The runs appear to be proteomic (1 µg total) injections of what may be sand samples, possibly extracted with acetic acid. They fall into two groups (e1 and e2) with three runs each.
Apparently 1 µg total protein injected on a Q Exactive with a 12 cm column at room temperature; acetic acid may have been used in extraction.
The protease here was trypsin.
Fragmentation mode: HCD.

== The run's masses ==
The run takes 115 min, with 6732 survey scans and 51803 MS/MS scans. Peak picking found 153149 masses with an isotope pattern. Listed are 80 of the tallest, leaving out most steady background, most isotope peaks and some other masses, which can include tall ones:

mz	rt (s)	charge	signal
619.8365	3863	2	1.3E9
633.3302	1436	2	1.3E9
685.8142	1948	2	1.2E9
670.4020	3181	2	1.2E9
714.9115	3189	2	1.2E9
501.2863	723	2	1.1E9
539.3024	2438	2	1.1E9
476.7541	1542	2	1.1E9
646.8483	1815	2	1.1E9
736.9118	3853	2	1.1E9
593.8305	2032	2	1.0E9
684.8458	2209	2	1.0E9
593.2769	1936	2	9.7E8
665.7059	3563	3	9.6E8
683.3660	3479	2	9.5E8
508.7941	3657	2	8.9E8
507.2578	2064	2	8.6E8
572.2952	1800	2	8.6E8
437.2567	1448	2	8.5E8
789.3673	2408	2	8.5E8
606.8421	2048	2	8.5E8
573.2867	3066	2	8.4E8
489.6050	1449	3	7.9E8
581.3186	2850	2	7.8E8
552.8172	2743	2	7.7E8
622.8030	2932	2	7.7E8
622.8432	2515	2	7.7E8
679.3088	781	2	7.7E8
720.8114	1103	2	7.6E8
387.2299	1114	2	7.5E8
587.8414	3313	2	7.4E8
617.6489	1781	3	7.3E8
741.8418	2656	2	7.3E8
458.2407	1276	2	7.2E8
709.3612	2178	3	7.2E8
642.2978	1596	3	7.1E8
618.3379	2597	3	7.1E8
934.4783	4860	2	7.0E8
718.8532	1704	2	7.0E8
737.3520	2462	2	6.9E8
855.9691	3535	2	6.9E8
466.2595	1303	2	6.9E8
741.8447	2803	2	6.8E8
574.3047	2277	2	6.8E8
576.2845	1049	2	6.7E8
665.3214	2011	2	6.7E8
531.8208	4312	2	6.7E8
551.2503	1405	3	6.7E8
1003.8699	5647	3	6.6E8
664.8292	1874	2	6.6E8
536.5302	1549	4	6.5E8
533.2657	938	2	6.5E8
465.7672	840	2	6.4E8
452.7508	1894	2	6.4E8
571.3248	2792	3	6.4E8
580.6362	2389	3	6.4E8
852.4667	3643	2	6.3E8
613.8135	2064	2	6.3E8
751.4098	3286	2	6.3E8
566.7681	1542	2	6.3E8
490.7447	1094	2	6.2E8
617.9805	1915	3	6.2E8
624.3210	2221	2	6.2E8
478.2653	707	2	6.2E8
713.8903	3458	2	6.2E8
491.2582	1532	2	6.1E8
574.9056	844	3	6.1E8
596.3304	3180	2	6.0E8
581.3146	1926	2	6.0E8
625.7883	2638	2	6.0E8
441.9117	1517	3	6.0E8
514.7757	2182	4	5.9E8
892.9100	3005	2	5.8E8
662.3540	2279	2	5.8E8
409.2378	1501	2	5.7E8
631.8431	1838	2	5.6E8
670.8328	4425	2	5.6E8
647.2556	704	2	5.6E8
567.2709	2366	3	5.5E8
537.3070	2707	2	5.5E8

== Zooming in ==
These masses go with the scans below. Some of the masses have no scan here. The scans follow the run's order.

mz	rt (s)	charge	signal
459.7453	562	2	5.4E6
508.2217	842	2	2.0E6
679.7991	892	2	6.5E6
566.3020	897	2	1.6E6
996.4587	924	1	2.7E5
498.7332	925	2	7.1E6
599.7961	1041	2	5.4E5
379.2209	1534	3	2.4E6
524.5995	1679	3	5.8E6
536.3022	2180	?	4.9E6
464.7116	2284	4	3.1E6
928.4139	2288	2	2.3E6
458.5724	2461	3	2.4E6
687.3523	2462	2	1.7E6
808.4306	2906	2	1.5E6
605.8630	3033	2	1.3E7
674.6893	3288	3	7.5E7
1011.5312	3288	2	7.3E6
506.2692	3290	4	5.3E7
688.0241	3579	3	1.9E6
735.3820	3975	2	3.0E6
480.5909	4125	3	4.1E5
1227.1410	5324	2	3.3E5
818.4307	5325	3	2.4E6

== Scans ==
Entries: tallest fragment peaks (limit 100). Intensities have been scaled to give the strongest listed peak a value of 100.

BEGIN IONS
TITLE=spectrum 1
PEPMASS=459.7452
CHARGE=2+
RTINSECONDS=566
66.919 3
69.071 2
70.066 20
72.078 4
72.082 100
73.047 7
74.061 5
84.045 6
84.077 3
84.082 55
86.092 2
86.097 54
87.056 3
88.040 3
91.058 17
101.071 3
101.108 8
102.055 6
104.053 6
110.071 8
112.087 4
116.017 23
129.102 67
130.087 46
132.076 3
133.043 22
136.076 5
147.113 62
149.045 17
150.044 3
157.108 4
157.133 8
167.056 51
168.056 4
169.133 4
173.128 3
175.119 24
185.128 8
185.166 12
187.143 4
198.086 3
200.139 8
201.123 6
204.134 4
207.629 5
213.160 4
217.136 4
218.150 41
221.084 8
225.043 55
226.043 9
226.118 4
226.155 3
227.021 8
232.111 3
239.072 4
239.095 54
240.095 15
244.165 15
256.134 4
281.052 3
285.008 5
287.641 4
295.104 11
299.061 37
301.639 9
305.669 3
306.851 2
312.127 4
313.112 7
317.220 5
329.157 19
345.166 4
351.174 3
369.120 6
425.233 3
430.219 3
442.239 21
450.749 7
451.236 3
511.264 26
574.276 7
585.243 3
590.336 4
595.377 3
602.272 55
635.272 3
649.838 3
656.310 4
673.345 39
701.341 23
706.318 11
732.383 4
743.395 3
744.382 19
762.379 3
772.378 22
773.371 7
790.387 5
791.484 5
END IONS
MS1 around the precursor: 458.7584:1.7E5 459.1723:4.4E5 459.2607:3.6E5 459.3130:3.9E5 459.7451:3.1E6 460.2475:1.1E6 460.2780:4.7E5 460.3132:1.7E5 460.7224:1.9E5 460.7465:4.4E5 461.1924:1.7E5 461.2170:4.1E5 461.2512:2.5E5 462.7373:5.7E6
Matched peaks: y1 147.113, y2 218.150, y3 317.220, y5 590.336, y7 762.379, b3 329.157, b4 442.239, b5 602.272, b5++ 301.639, b6 701.341, b6++ 351.174, b7 772.378, y1-H2O 129.102, y1-NH3 130.087, y2-H2O 200.139, y2-NH3 201.123, b3-NH3 312.127, b5-NH3 585.243, a5 574.276, a6 673.345, a7 744.382, prec-NH3++ 451.236, V immonium 72.082, K-NH3 immonium 84.082, L/I immonium 86.097, D immonium 88.040, K immonium 101.108, R-NH3 immonium 112.087, C(cam) immonium 133.043
Putative IDs: {"RGDLC[Carbamidomethyl]VAK": 0.99}

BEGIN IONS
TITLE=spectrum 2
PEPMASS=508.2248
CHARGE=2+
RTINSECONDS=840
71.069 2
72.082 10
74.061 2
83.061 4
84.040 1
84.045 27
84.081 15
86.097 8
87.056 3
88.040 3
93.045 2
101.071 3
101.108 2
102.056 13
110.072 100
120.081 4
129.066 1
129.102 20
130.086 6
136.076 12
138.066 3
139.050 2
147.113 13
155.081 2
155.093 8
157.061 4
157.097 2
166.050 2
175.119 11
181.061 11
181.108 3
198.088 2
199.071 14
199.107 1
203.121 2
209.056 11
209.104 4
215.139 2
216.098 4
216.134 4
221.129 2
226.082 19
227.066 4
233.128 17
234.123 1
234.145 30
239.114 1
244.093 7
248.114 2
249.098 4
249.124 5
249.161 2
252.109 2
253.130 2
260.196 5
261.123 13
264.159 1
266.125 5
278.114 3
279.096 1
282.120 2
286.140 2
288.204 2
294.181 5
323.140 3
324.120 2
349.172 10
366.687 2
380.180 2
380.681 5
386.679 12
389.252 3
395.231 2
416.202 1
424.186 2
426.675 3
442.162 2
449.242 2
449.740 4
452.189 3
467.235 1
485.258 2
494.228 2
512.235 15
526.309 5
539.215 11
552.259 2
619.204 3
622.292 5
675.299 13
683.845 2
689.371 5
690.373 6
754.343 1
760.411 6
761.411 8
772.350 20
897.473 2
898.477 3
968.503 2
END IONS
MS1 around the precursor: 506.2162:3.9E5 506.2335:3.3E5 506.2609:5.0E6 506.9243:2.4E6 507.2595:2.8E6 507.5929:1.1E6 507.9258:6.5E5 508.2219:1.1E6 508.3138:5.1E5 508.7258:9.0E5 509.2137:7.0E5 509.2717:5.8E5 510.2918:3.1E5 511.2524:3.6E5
Matched peaks: y1 147.113, y2 234.145, y3 349.172, y4 512.235, y5 675.299, y6 772.350, y6++ 386.679, b2 244.093, y1-H2O 129.102, y1-NH3 130.086, y2-H2O 216.134, y4-H2O 494.228, y6-H2O 754.343, b2-H2O 226.082, b2-NH3 227.066, b3-NH3 324.120, a1 102.056, a2 216.098, internal PYY 424.186, internal YYD 442.162, internal PYYD 539.215, E-H2O immonium 84.045, K-NH3 immonium 84.081, N immonium 87.056, D immonium 88.040, K immonium 101.108, Y immonium 136.076
Putative IDs: {"ENPYYDSK": 0.99}
Likely co-fragmented peptide: HQADVAHAYHTLR/3 at m/z 506.92, with y1 175.119, b2 266.125, y2 288.204, y3 389.252, b4 452.189, y4 526.309, b6 622.292, y5 689.371, y6 760.411, y7 897.473, y8 968.503

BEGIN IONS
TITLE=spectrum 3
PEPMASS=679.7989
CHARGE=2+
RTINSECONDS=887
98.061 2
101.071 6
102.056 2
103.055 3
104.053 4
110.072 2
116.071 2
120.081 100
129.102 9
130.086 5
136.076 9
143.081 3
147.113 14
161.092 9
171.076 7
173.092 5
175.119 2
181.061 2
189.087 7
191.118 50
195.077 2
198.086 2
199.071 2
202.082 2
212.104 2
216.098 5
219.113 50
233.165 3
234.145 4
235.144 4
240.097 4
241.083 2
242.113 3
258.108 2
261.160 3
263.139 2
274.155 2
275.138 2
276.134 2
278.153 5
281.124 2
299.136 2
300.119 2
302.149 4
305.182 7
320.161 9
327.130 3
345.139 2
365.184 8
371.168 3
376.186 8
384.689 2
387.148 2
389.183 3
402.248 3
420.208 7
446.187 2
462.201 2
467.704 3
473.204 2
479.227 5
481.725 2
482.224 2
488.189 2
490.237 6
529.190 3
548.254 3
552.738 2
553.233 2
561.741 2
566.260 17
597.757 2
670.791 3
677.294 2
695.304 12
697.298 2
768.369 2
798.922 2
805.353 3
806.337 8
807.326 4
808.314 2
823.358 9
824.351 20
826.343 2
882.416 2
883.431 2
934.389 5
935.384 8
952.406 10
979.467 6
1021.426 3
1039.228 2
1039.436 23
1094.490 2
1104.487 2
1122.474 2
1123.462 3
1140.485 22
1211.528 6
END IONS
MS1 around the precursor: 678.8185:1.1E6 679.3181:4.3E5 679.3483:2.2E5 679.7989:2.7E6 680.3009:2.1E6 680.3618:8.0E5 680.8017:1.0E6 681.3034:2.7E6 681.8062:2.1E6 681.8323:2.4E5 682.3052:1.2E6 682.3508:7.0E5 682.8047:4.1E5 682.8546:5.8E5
Matched peaks: y1 147.113, y2 278.153, y3 365.184, y4 479.227, y5 566.260, y6 695.304, y7 824.351, y8 952.406, y9 1039.436, y10 1140.485, y11 1211.528, b2 219.113, b3 320.161, y1-H2O 129.102, y1-NH3 130.086, y4-NH3 462.201, y5-H2O 548.254, y6-H2O 677.294, y7-H2O 806.337, y7-NH3 807.326, y8-H2O 934.389, y8-NH3 935.384, y8-H2O++ 467.704, y9-H2O 1021.426, y10-H2O 1122.474, y10-NH3 1123.462, y10-H2O++ 561.741, y11-NH3++ 597.757, b3-H2O 302.149, b4-H2O 389.183, a2 191.118, prec-H2O++ 670.791, internal TS-CO 161.092, internal TS-H2O 171.076, internal AT 173.092, internal TS 189.087, internal SQ-H2O 198.086, internal SN 202.082, internal SQ 216.098, internal QQ[Deamidated] 258.108, internal SQQ[Deamidated]-H2O 327.130, internal SQQ[Deamidated] 345.139, internal QQ[Deamidated]E 387.148, internal TSQQ[Deamidated] 446.187, Q immonium 101.071, E immonium 102.056, M immonium 104.053, F immonium 120.081
Putative IDs: {"FATSQQ[Deamidated]ESNSMK": 0.50, "FATSQ[Deamidated]QESNSMK": 0.50}
The fragments leave the site open.

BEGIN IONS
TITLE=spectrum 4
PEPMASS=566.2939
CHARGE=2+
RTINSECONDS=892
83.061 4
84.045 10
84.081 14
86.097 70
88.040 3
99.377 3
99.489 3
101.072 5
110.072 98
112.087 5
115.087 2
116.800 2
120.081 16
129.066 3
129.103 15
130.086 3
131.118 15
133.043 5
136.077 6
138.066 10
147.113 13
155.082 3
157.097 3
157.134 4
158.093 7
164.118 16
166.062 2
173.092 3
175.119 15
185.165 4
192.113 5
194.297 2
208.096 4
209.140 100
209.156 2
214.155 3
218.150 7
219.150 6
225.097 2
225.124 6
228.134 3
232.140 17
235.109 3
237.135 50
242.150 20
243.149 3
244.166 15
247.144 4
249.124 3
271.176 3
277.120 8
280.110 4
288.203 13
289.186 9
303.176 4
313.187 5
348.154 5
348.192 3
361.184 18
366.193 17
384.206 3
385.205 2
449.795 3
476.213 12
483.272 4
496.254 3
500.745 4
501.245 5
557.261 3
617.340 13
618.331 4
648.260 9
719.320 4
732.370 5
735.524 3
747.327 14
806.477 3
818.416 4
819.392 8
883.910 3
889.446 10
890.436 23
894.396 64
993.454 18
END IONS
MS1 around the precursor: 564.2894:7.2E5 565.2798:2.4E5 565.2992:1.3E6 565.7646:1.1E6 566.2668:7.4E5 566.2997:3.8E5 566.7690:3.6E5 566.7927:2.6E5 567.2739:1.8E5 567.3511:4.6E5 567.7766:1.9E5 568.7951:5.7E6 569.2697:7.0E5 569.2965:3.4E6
Matched peaks: y1 175.119, y2 232.140, y3 303.176, y6 617.340, y7 732.370, y8 819.392, y9 890.436, b2 242.150, b3 313.187, y1-NH3 158.093, y10-H2O++ 500.745, y10-NH3++ 501.245, b2-NH3 225.124, a2 214.155, Q-NH3 immonium 84.045, L/I immonium 86.097, Q immonium 101.072, R-NH3 immonium 112.087
Putative IDs: {"IQASN[Deamidated]SLNAGR": 0.90, "IQASNSLN[Deamidated]AGR": 0.05}
The fragments leave the site open.

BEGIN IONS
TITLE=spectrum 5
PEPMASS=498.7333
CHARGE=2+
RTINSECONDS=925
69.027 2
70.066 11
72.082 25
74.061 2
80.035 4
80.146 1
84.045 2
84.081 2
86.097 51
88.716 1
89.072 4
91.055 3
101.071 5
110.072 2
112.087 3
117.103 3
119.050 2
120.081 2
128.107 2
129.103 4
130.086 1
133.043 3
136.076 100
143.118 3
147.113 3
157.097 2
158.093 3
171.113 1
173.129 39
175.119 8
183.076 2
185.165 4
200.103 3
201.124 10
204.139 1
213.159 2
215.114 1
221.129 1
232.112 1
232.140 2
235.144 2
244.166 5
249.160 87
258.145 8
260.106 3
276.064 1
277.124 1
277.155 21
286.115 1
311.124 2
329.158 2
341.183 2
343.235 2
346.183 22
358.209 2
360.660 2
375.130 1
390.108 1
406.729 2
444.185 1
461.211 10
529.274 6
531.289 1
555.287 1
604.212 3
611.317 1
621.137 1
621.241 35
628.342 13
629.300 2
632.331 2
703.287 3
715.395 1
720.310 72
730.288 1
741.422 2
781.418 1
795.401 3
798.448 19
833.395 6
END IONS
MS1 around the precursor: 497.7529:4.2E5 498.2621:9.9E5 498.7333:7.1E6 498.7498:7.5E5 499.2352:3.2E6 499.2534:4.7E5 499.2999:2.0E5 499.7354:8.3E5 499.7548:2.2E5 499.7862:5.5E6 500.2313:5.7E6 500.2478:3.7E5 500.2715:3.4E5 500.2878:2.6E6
Matched peaks: y1 175.119, y2 232.140, y3 346.183, y4 461.211, y5 621.241, y5++ 311.124, y6 720.310, y6++ 360.660, y7 833.395, b2 277.155, y1-NH3 158.093, y2-NH3 215.114, y3-NH3 329.158, y4-NH3 444.185, y5-NH3 604.212, y6-NH3 703.287, b3-H2O 358.209, a2 249.160, internal IV-CO 185.165, internal IV 213.159, internal VC[Carbamidomethyl]-CO 232.112, internal VC[Carbamidomethyl] 260.106, internal C[Carbamidomethyl]D 276.064, internal VC[Carbamidomethyl]D 375.130, internal C[Carbamidomethyl]DN 390.108, V immonium 72.082, L/I immonium 86.097, R-NH3 immonium 112.087, C(cam) immonium 133.043, Y immonium 136.076
Putative IDs: {"YIVC[Carbamidomethyl]DNGR": 0.99}

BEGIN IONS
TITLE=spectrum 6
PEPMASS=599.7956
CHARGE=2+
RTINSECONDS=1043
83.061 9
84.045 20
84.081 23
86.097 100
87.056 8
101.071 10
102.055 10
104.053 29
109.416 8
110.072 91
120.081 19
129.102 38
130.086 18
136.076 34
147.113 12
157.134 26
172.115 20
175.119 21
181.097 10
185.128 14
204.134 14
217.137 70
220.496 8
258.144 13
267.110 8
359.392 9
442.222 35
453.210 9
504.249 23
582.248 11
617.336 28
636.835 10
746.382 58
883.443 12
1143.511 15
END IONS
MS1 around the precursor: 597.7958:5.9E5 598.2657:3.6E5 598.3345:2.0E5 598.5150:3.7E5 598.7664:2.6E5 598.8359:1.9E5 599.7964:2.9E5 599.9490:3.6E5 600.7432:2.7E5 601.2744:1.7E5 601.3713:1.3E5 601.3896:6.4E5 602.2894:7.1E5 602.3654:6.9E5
Matched peaks: y1 175.119, y5 504.249, y6 617.336, y7 746.382, y8 883.443, y8++ 442.222, b4 453.210, b5 582.248, internal LSG 258.144, internal HE 267.110, E-H2O immonium 84.045, L/I immonium 86.097, Q immonium 101.071, E immonium 102.055, H immonium 110.072
Putative IDs: {"DSLHELSGGQR": 0.99}

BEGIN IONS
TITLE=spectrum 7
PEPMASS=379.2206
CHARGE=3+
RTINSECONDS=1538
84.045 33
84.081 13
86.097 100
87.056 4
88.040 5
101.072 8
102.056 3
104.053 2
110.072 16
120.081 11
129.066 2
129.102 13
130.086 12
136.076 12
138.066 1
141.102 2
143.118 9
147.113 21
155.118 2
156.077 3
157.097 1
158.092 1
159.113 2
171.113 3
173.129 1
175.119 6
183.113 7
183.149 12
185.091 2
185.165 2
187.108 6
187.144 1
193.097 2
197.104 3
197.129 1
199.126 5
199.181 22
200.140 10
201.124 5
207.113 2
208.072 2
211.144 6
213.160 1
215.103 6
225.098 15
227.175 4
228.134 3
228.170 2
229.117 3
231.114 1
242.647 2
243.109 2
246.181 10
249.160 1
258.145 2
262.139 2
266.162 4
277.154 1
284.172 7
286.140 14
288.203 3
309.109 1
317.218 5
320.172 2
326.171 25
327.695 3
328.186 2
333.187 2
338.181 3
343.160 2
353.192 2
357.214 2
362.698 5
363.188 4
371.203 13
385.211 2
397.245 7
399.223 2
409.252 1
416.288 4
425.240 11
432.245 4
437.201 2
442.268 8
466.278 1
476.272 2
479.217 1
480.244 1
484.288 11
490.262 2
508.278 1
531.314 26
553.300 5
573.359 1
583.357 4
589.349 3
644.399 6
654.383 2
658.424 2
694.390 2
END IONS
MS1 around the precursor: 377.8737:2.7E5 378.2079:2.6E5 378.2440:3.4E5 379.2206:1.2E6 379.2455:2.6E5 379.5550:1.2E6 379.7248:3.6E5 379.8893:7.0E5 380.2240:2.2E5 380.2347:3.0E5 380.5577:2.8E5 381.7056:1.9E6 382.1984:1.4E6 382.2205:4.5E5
Matched peaks: y1 147.113, y2 284.172, y3 371.203, y4 484.288, y4++ 242.647, y5 583.357, b2 211.144, b3 326.171, b4 425.240, b5 553.300, y1-H2O 129.102, y1-NH3 130.086, y2-H2O 266.162, y3-H2O 353.192, y4-H2O 466.278, y6-NH3 694.390, a2 183.149, a4 397.245, internal ISH-H2O 320.172, internal IDV 328.186, internal ISH 338.181, internal DVQ 343.160, Q-NH3 immonium 84.045, K-NH3 immonium 84.081, L/I immonium 86.097, D immonium 88.040, Q immonium 101.072, H immonium 110.072
Putative IDs: {"PIDVQVISHK": 0.99}

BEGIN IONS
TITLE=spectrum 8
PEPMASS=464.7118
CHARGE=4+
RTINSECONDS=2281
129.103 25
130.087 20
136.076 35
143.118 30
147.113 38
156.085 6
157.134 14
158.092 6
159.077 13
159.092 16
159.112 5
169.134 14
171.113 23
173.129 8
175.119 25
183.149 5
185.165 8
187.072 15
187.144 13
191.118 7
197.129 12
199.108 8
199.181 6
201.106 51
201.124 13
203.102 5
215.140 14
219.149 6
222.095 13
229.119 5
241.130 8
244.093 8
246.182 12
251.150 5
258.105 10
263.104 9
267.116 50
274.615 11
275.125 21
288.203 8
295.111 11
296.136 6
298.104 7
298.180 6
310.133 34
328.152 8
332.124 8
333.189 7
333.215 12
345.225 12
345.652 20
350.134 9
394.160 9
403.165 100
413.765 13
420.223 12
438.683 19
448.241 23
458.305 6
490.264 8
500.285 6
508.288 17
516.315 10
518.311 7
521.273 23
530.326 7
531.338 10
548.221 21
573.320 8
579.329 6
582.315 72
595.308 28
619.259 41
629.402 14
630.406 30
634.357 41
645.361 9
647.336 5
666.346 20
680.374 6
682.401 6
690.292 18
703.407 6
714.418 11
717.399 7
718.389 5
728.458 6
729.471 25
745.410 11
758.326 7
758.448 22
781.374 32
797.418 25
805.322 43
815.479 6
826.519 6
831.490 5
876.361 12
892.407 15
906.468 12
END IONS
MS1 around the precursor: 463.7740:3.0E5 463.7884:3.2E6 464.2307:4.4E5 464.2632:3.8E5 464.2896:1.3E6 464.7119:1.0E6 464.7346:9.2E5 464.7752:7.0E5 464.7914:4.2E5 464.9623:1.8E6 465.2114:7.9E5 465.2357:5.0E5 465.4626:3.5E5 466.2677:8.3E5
Matched peaks: y1 147.113, y2 246.182, y3 333.215, y4 448.241, y5 595.308, y6 666.346, y7 781.374, b2 275.125, b5 548.221, b5++ 274.615, b6 619.259, b6++ 310.133, b7 690.292, b7++ 345.652, b8 805.322, b8++ 403.165, b9 876.361, b9++ 438.683, y1-H2O 129.103, y1-NH3 130.087, y8-NH3 892.407, b3-H2O 328.152, b8-H2O++ 394.160, internal HAS 296.136, internal FDS-H2O 332.124, internal FDS 350.134
Putative IDs: {"HHASDAADAAQDAFDSVK": 0.99}

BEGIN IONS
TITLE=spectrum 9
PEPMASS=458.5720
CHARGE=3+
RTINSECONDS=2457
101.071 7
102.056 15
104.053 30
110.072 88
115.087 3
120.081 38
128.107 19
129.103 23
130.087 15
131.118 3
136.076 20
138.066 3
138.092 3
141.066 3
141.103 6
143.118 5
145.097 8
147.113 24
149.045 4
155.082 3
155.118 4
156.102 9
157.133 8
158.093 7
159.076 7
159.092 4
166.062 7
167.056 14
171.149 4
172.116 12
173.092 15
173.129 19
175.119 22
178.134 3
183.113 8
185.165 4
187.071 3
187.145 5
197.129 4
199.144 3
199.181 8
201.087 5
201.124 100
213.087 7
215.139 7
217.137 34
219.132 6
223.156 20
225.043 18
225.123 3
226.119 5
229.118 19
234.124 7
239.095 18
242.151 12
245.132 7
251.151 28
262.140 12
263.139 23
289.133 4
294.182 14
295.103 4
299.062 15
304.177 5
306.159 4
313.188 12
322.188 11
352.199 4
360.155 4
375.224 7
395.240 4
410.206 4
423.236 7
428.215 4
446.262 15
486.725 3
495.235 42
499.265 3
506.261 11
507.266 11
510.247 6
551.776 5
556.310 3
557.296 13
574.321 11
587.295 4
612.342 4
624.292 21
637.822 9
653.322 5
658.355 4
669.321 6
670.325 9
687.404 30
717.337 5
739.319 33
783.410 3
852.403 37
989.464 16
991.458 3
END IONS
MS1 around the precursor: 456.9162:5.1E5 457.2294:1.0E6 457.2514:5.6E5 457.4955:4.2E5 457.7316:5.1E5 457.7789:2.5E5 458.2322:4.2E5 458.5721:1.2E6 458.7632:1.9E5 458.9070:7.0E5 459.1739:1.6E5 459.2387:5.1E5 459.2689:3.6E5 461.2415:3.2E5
Matched peaks: y1 175.119, y2 306.159, y4 510.247, y5 624.292, y6 739.319, y7 852.403, y8 989.464, y8++ 495.235, y9++ 551.776, y10++ 587.295, y11++ 637.822, b2 201.124, y1-NH3 158.093, y2-NH3 289.133, y8-NH3++ 486.725, b2-H2O 183.113, a2 173.129, internal TA-CO 145.097, internal TA-H2O 155.082, internal TA 173.092, internal IH-CO 223.156, internal IH 251.151, internal AIH 322.188, internal TAIH 423.236, M immonium 104.053, H immonium 110.072, F immonium 120.081
Putative IDs: {"VTAIHIDNGFMR": 0.99}
Likely co-fragmented peptide: DIIQALDK/2 at m/z 458.26, with y1 147.113, b2 229.118, y2 262.140, y3 375.224, y4 446.262, y5 574.321, y6 687.404

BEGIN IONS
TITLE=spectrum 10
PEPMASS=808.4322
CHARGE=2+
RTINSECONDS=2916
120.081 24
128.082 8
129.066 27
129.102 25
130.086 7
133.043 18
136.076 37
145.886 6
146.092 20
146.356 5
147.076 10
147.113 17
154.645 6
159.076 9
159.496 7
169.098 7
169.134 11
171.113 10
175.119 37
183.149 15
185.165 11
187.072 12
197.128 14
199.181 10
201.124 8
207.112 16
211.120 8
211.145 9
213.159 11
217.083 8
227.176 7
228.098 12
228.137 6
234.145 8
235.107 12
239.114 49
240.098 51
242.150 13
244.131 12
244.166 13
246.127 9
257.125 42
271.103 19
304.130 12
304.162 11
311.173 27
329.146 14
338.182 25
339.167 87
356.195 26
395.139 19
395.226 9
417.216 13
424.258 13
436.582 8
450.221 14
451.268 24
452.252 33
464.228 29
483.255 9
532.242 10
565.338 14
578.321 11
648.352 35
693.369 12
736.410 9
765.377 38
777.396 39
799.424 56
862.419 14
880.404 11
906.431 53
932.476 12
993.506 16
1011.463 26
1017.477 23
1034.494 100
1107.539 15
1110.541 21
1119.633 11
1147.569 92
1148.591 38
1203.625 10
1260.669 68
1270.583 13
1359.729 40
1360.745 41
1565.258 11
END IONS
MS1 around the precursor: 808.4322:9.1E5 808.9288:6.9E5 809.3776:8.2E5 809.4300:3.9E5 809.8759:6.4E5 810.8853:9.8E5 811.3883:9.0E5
Matched peaks: y1 175.119, y4 464.228, y6 648.352, y7 777.396, y8 906.431, y9 1034.494, y10 1147.569, y11 1260.669, y12 1359.729, b2 257.125, b3 356.195, y9-NH3 1017.477, b2-H2O 239.114, b2-NH3 240.098, b3-H2O 338.182, b3-NH3 339.167, b4-H2O 451.268, b4-NH3 452.252, b5-NH3 565.338, prec-H2O++ 799.424, internal GT 159.076, internal LG 171.113, internal VL-CO 185.165, internal LL-CO 199.181, internal VL 213.159, internal LL 227.176, internal LQ 242.150
Putative IDs: {"QQVLLQEEALGTMR": 0.99}

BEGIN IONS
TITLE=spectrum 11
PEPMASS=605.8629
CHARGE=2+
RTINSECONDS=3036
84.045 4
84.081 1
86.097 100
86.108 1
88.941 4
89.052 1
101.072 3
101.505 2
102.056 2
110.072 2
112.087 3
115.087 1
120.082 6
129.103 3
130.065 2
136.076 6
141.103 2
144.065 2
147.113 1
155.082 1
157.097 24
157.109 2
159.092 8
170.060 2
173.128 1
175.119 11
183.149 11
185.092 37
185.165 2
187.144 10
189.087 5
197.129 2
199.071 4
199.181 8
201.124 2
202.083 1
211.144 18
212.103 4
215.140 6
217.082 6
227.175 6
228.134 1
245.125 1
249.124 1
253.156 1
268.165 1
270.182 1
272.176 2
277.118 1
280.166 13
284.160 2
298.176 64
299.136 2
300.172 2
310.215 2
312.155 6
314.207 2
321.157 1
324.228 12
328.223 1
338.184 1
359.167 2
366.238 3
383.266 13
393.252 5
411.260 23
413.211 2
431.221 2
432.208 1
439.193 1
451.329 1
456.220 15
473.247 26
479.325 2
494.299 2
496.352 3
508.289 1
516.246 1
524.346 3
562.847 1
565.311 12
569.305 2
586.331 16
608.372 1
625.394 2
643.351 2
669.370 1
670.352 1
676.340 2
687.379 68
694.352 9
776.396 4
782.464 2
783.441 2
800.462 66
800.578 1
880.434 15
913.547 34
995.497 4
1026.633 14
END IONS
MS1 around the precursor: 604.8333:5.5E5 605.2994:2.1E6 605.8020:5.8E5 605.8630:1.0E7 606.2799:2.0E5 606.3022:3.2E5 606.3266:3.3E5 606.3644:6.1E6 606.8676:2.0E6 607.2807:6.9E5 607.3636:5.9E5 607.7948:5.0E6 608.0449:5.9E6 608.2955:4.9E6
Matched peaks: y1 175.119, y4 473.247, y5 586.331, y6 687.379, y7 800.462, y8 913.547, y9 1026.633, b2 185.092, b3 298.176, b4 411.260, b5 524.346, b6 625.394, y1-H2O 157.109, y2-NH3 245.125, y3-NH3 359.167, y4-NH3 456.220, y5-NH3 569.305, y6-H2O 669.370, y6-NH3 670.352, y7-NH3 783.441, b3-H2O 280.166, b4-H2O 393.252, a2 157.097, a3 270.182, a4 383.266, a5 496.352, internal PL-CO 183.149, internal IT-CO 187.144, internal IT-H2O 197.129, internal LL-CO 199.181, internal NS 202.083, internal PL 211.144, internal PN 212.103, internal IT 215.140, internal LL 227.175, internal PNS 299.136, internal LIT-H2O 310.215, internal PLL 324.228, internal LIT 328.223, L/I immonium 86.097, R-NH3 immonium 112.087
Putative IDs: {"SPLLITLPNSR": 0.99}
Likely co-fragmented peptide: DTIWEGGLYR/2 at m/z 605.30, with b2 217.082, y2 338.184, y4 508.289, b4 516.246, y5 565.311, y6 694.352, y7 880.434

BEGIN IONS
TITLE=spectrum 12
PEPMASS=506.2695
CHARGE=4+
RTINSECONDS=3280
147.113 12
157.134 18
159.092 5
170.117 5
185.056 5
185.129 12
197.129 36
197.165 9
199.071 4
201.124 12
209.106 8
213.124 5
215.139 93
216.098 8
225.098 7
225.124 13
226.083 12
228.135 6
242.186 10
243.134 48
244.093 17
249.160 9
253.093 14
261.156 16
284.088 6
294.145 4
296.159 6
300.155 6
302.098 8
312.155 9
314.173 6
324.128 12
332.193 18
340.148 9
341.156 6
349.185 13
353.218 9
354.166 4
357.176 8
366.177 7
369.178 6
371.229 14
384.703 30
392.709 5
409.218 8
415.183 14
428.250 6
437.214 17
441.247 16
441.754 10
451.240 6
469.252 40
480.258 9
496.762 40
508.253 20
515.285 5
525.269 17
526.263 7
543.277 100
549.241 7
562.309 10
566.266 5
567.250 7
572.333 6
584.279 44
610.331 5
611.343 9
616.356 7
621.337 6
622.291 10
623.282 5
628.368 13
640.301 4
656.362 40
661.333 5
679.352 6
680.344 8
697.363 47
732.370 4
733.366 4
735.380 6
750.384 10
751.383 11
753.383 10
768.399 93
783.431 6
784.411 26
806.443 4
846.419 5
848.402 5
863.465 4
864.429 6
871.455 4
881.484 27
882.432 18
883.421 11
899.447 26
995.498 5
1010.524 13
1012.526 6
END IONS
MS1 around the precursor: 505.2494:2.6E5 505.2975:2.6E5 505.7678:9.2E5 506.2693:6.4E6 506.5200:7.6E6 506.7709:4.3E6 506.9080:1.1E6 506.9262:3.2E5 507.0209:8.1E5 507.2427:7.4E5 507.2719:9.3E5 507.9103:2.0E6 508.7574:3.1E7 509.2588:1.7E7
Matched peaks: y1 147.113, y2 261.156, y3 332.193, y4 469.252, y5 584.279, y6 697.363, y6++ 349.185, y7 768.399, y7++ 384.703, y8 881.484, y8++ 441.247, y9 1010.524, y10++ 562.309, b2 242.186, b3 371.229, b4 428.250, b5 543.277, b6 656.362, b8 899.447, b9 1012.526, y4-H2O 451.240, y5-H2O 566.266, y5-NH3 567.250, y6-H2O 679.352, y7-H2O 750.384, y8-H2O 863.465, y9-H2O++ 496.762, b3-H2O 353.218, b5-H2O 525.269, b7-NH3 753.383, b9-NH3 995.498, a5 515.285, a6 628.368, a8 871.455, internal IA-CO 157.134, internal IA 185.129, internal LE-CO 215.139, internal NE-CO 216.098, internal DH-CO 225.098, internal LE-H2O 225.124, internal NE-H2O 226.083, internal IN 228.135, internal LE 243.134, internal NE 244.093, internal DH 253.093, internal EGD-H2O 284.088, internal EIA-H2O 296.159, internal LEG 300.155, internal EGD 302.098, internal EIA 314.173, internal DHA 324.128, internal INE 357.176, internal LDH 366.177, internal LEGD 415.183, internal ALDH 437.214
Putative IDs: {"KLEGDINELEIALDHANK": 0.99}

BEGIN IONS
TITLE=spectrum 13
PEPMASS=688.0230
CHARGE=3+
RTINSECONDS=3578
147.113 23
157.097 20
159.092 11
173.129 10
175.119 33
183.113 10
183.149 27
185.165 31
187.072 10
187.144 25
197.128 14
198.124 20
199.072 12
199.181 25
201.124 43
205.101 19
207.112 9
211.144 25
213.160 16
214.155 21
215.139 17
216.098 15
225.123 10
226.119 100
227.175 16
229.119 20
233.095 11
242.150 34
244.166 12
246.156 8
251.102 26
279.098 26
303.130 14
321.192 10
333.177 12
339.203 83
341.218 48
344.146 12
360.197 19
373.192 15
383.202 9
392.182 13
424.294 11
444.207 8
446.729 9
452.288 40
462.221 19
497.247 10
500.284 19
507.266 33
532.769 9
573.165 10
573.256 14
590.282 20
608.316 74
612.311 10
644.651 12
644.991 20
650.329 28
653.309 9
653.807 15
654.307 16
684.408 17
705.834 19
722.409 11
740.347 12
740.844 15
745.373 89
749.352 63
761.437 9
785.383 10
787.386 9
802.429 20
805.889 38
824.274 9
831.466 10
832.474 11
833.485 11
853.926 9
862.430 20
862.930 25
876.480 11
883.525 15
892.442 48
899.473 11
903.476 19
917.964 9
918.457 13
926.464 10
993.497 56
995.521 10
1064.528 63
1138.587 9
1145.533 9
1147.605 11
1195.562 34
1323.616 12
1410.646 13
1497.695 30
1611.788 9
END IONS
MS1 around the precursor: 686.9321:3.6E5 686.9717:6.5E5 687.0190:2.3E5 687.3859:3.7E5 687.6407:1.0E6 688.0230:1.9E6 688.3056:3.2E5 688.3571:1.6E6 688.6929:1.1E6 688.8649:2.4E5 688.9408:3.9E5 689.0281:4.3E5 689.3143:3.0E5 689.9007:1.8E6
Matched peaks: y1 175.119, y2 246.156, y3 360.197, y4 507.266, y5 608.316, y6 745.373, y6++ 373.192, y7 892.442, y7++ 446.729, y8 993.497, y8++ 497.247, y9 1064.528, y9++ 532.769, y10 1195.562, y11 1323.616, y12 1410.646, y12++ 705.834, y13 1497.695, y13++ 749.352, y14++ 805.889, y15++ 862.430, y16++ 926.464, y17+++ 650.329, b2 211.144, b3 339.203, b4 452.288, y11-H2O++ 653.309, y11-NH3++ 653.807, y13-H2O++ 740.347, y13-NH3++ 740.844, y15-NH3++ 853.926, y16-NH3++ 917.964, b3-H2O 321.192, b7-NH3 722.409, a2 183.149, a4 424.294, internal IS-CO 173.129, internal IS-H2O 183.113, internal PQ-CO 198.124, internal LI-CO 199.181, internal IS 201.124, internal QL-CO 214.155, internal SQ 216.098, internal PQ 226.119, internal LI 227.175, internal QL 242.150, internal SSQ 303.130, y11-NH3++ isotope 654.307, y15++ isotope 862.930
Putative IDs: {"LPQLISSQMATFHTFNAR": 0.99}

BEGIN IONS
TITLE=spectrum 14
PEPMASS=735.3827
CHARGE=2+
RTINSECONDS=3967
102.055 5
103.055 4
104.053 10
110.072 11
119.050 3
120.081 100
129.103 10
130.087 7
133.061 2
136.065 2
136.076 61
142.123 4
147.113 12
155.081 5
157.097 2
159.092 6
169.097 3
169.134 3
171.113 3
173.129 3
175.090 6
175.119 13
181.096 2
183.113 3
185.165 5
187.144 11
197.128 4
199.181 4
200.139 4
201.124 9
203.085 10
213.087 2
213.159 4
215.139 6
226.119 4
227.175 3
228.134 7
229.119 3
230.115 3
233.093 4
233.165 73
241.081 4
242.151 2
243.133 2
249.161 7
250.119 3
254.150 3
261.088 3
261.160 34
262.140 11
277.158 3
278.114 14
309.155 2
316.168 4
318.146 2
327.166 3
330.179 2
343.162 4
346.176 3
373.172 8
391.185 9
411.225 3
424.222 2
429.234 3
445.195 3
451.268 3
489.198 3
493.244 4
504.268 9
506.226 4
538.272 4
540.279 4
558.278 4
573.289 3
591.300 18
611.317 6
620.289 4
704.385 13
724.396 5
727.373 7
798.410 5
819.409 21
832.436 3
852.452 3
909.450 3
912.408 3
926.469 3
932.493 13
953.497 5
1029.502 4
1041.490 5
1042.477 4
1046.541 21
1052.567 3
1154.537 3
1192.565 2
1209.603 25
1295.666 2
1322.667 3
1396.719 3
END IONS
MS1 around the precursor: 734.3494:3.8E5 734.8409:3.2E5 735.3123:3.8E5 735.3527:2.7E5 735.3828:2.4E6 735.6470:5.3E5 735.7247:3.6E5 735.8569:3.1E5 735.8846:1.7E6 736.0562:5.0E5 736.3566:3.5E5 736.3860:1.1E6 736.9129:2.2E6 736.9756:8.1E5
Matched peaks: y1 147.113, y2 262.140, y3 391.185, y4 504.268, y5 591.300, y6 704.385, y7 819.409, y8 932.493, y9 1046.541, y10 1209.603, b2 261.160, b3 424.222, b4 538.272, y1-H2O 129.103, y1-NH3 130.087, y3-H2O 373.172, y5-H2O 573.289, y9-NH3 1029.502, y10-NH3 1192.565, a2 233.165, internal LS-CO 173.129, internal LS-H2O 183.113, internal NL-CO 200.139, internal LS 201.124, internal LE-CO 215.139, internal NL 228.134, internal LD 229.119, internal LE 243.133, internal LY-CO 249.161, internal YN-CO 250.119, internal LY 277.158, internal YN 278.114, internal NLD 343.162, internal LDLS 429.234, internal SLED 445.195, internal YNLD 506.226, E immonium 102.055, F immonium 120.081, Y immonium 136.076
Putative IDs: {"FLYNLDLSLEDK": 0.99}

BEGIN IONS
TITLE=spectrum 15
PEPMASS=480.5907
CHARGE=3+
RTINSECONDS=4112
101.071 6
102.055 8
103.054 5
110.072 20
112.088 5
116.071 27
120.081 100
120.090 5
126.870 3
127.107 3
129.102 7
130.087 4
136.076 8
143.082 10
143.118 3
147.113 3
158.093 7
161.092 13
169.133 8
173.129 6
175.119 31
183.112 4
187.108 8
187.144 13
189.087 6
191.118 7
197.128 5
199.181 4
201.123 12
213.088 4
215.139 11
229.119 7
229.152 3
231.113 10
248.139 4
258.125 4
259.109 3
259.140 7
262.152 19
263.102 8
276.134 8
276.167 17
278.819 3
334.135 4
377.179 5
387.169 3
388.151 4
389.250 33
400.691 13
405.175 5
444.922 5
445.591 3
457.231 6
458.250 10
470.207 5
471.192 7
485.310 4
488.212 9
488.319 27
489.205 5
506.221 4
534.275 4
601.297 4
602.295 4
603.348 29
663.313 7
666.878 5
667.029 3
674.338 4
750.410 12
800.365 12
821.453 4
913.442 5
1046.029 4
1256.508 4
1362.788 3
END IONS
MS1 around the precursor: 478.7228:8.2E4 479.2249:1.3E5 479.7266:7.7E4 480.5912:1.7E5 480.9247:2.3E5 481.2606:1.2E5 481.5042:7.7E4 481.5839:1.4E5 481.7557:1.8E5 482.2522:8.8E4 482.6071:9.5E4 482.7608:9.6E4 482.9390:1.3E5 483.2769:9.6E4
Matched peaks: y1 175.119, y2 276.167, y3 389.250, y4 488.319, y5 603.348, y6 750.410, y7 821.453, b2 276.134, b3 405.175, b4 506.221, y1-NH3 158.093, y2-NH3 259.140, b2-H2O 258.125, b2-NH3 259.109, b3-H2O 387.169, b3-NH3 388.151, b4-H2O 488.212, b5-H2O 601.297, a1 101.071, a2 248.139, a3 377.179, internal TI-CO 187.144, internal TI-H2O 197.128, internal TI 215.139, internal FD 263.102, E immonium 102.055, R-NH3 immonium 112.088, F immonium 120.081
Putative IDs: {"QFETIAFDVLTR": 0.99}

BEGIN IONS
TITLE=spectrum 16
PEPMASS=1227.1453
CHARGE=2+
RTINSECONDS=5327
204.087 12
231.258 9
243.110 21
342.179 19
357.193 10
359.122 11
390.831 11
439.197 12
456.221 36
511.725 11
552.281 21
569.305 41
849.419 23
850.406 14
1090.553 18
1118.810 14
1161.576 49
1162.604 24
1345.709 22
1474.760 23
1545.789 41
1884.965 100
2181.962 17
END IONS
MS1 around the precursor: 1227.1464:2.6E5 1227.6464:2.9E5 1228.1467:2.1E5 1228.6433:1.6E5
Matched peaks: y8 849.419, y10 1090.553, y11 1161.576, y13 1345.709, y14 1474.760, y15 1545.789, y18 1884.965, b3 342.179, b4 456.221, b5 569.305, y3-H2O 357.193, b4-NH3 439.197, b5-NH3 552.281, internal QN 243.110
Putative IDs: {"NVQNLPEIAEAIAQIANTTSAER": 0.90}

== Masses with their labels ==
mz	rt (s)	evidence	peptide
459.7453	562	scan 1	RGDLC[Carbamidomethyl]VAK
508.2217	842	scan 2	ENPYYDSK
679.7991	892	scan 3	FATSQQ[Deamidated]ESNSMK (site uncertain)
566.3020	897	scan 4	IQASN[Deamidated]SLNAGR (site uncertain)
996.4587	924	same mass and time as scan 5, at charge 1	YIVC[Carbamidomethyl]DNGR
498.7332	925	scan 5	YIVC[Carbamidomethyl]DNGR
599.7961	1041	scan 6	DSLHELSGGQR
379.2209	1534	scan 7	PIDVQVISHK
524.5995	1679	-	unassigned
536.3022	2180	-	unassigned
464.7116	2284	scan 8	HHASDAADAAQDAFDSVK
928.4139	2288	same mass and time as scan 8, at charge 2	HHASDAADAAQDAFDSVK
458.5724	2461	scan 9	VTAIHIDNGFMR
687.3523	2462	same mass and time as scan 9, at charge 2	VTAIHIDNGFMR
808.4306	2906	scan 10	QQVLLQEEALGTMR
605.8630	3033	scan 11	SPLLITLPNSR
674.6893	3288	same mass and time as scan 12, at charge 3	KLEGDINELEIALDHANK
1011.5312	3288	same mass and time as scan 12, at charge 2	KLEGDINELEIALDHANK
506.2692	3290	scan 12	KLEGDINELEIALDHANK
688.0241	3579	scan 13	LPQLISSQMATFHTFNAR
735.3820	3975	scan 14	FLYNLDLSLEDK
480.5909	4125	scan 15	QFETIAFDVLTR
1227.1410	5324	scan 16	NVQNLPEIAEAIAQIANTTSAER
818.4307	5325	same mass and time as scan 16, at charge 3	NVQNLPEIAEAIAQIANTTSAER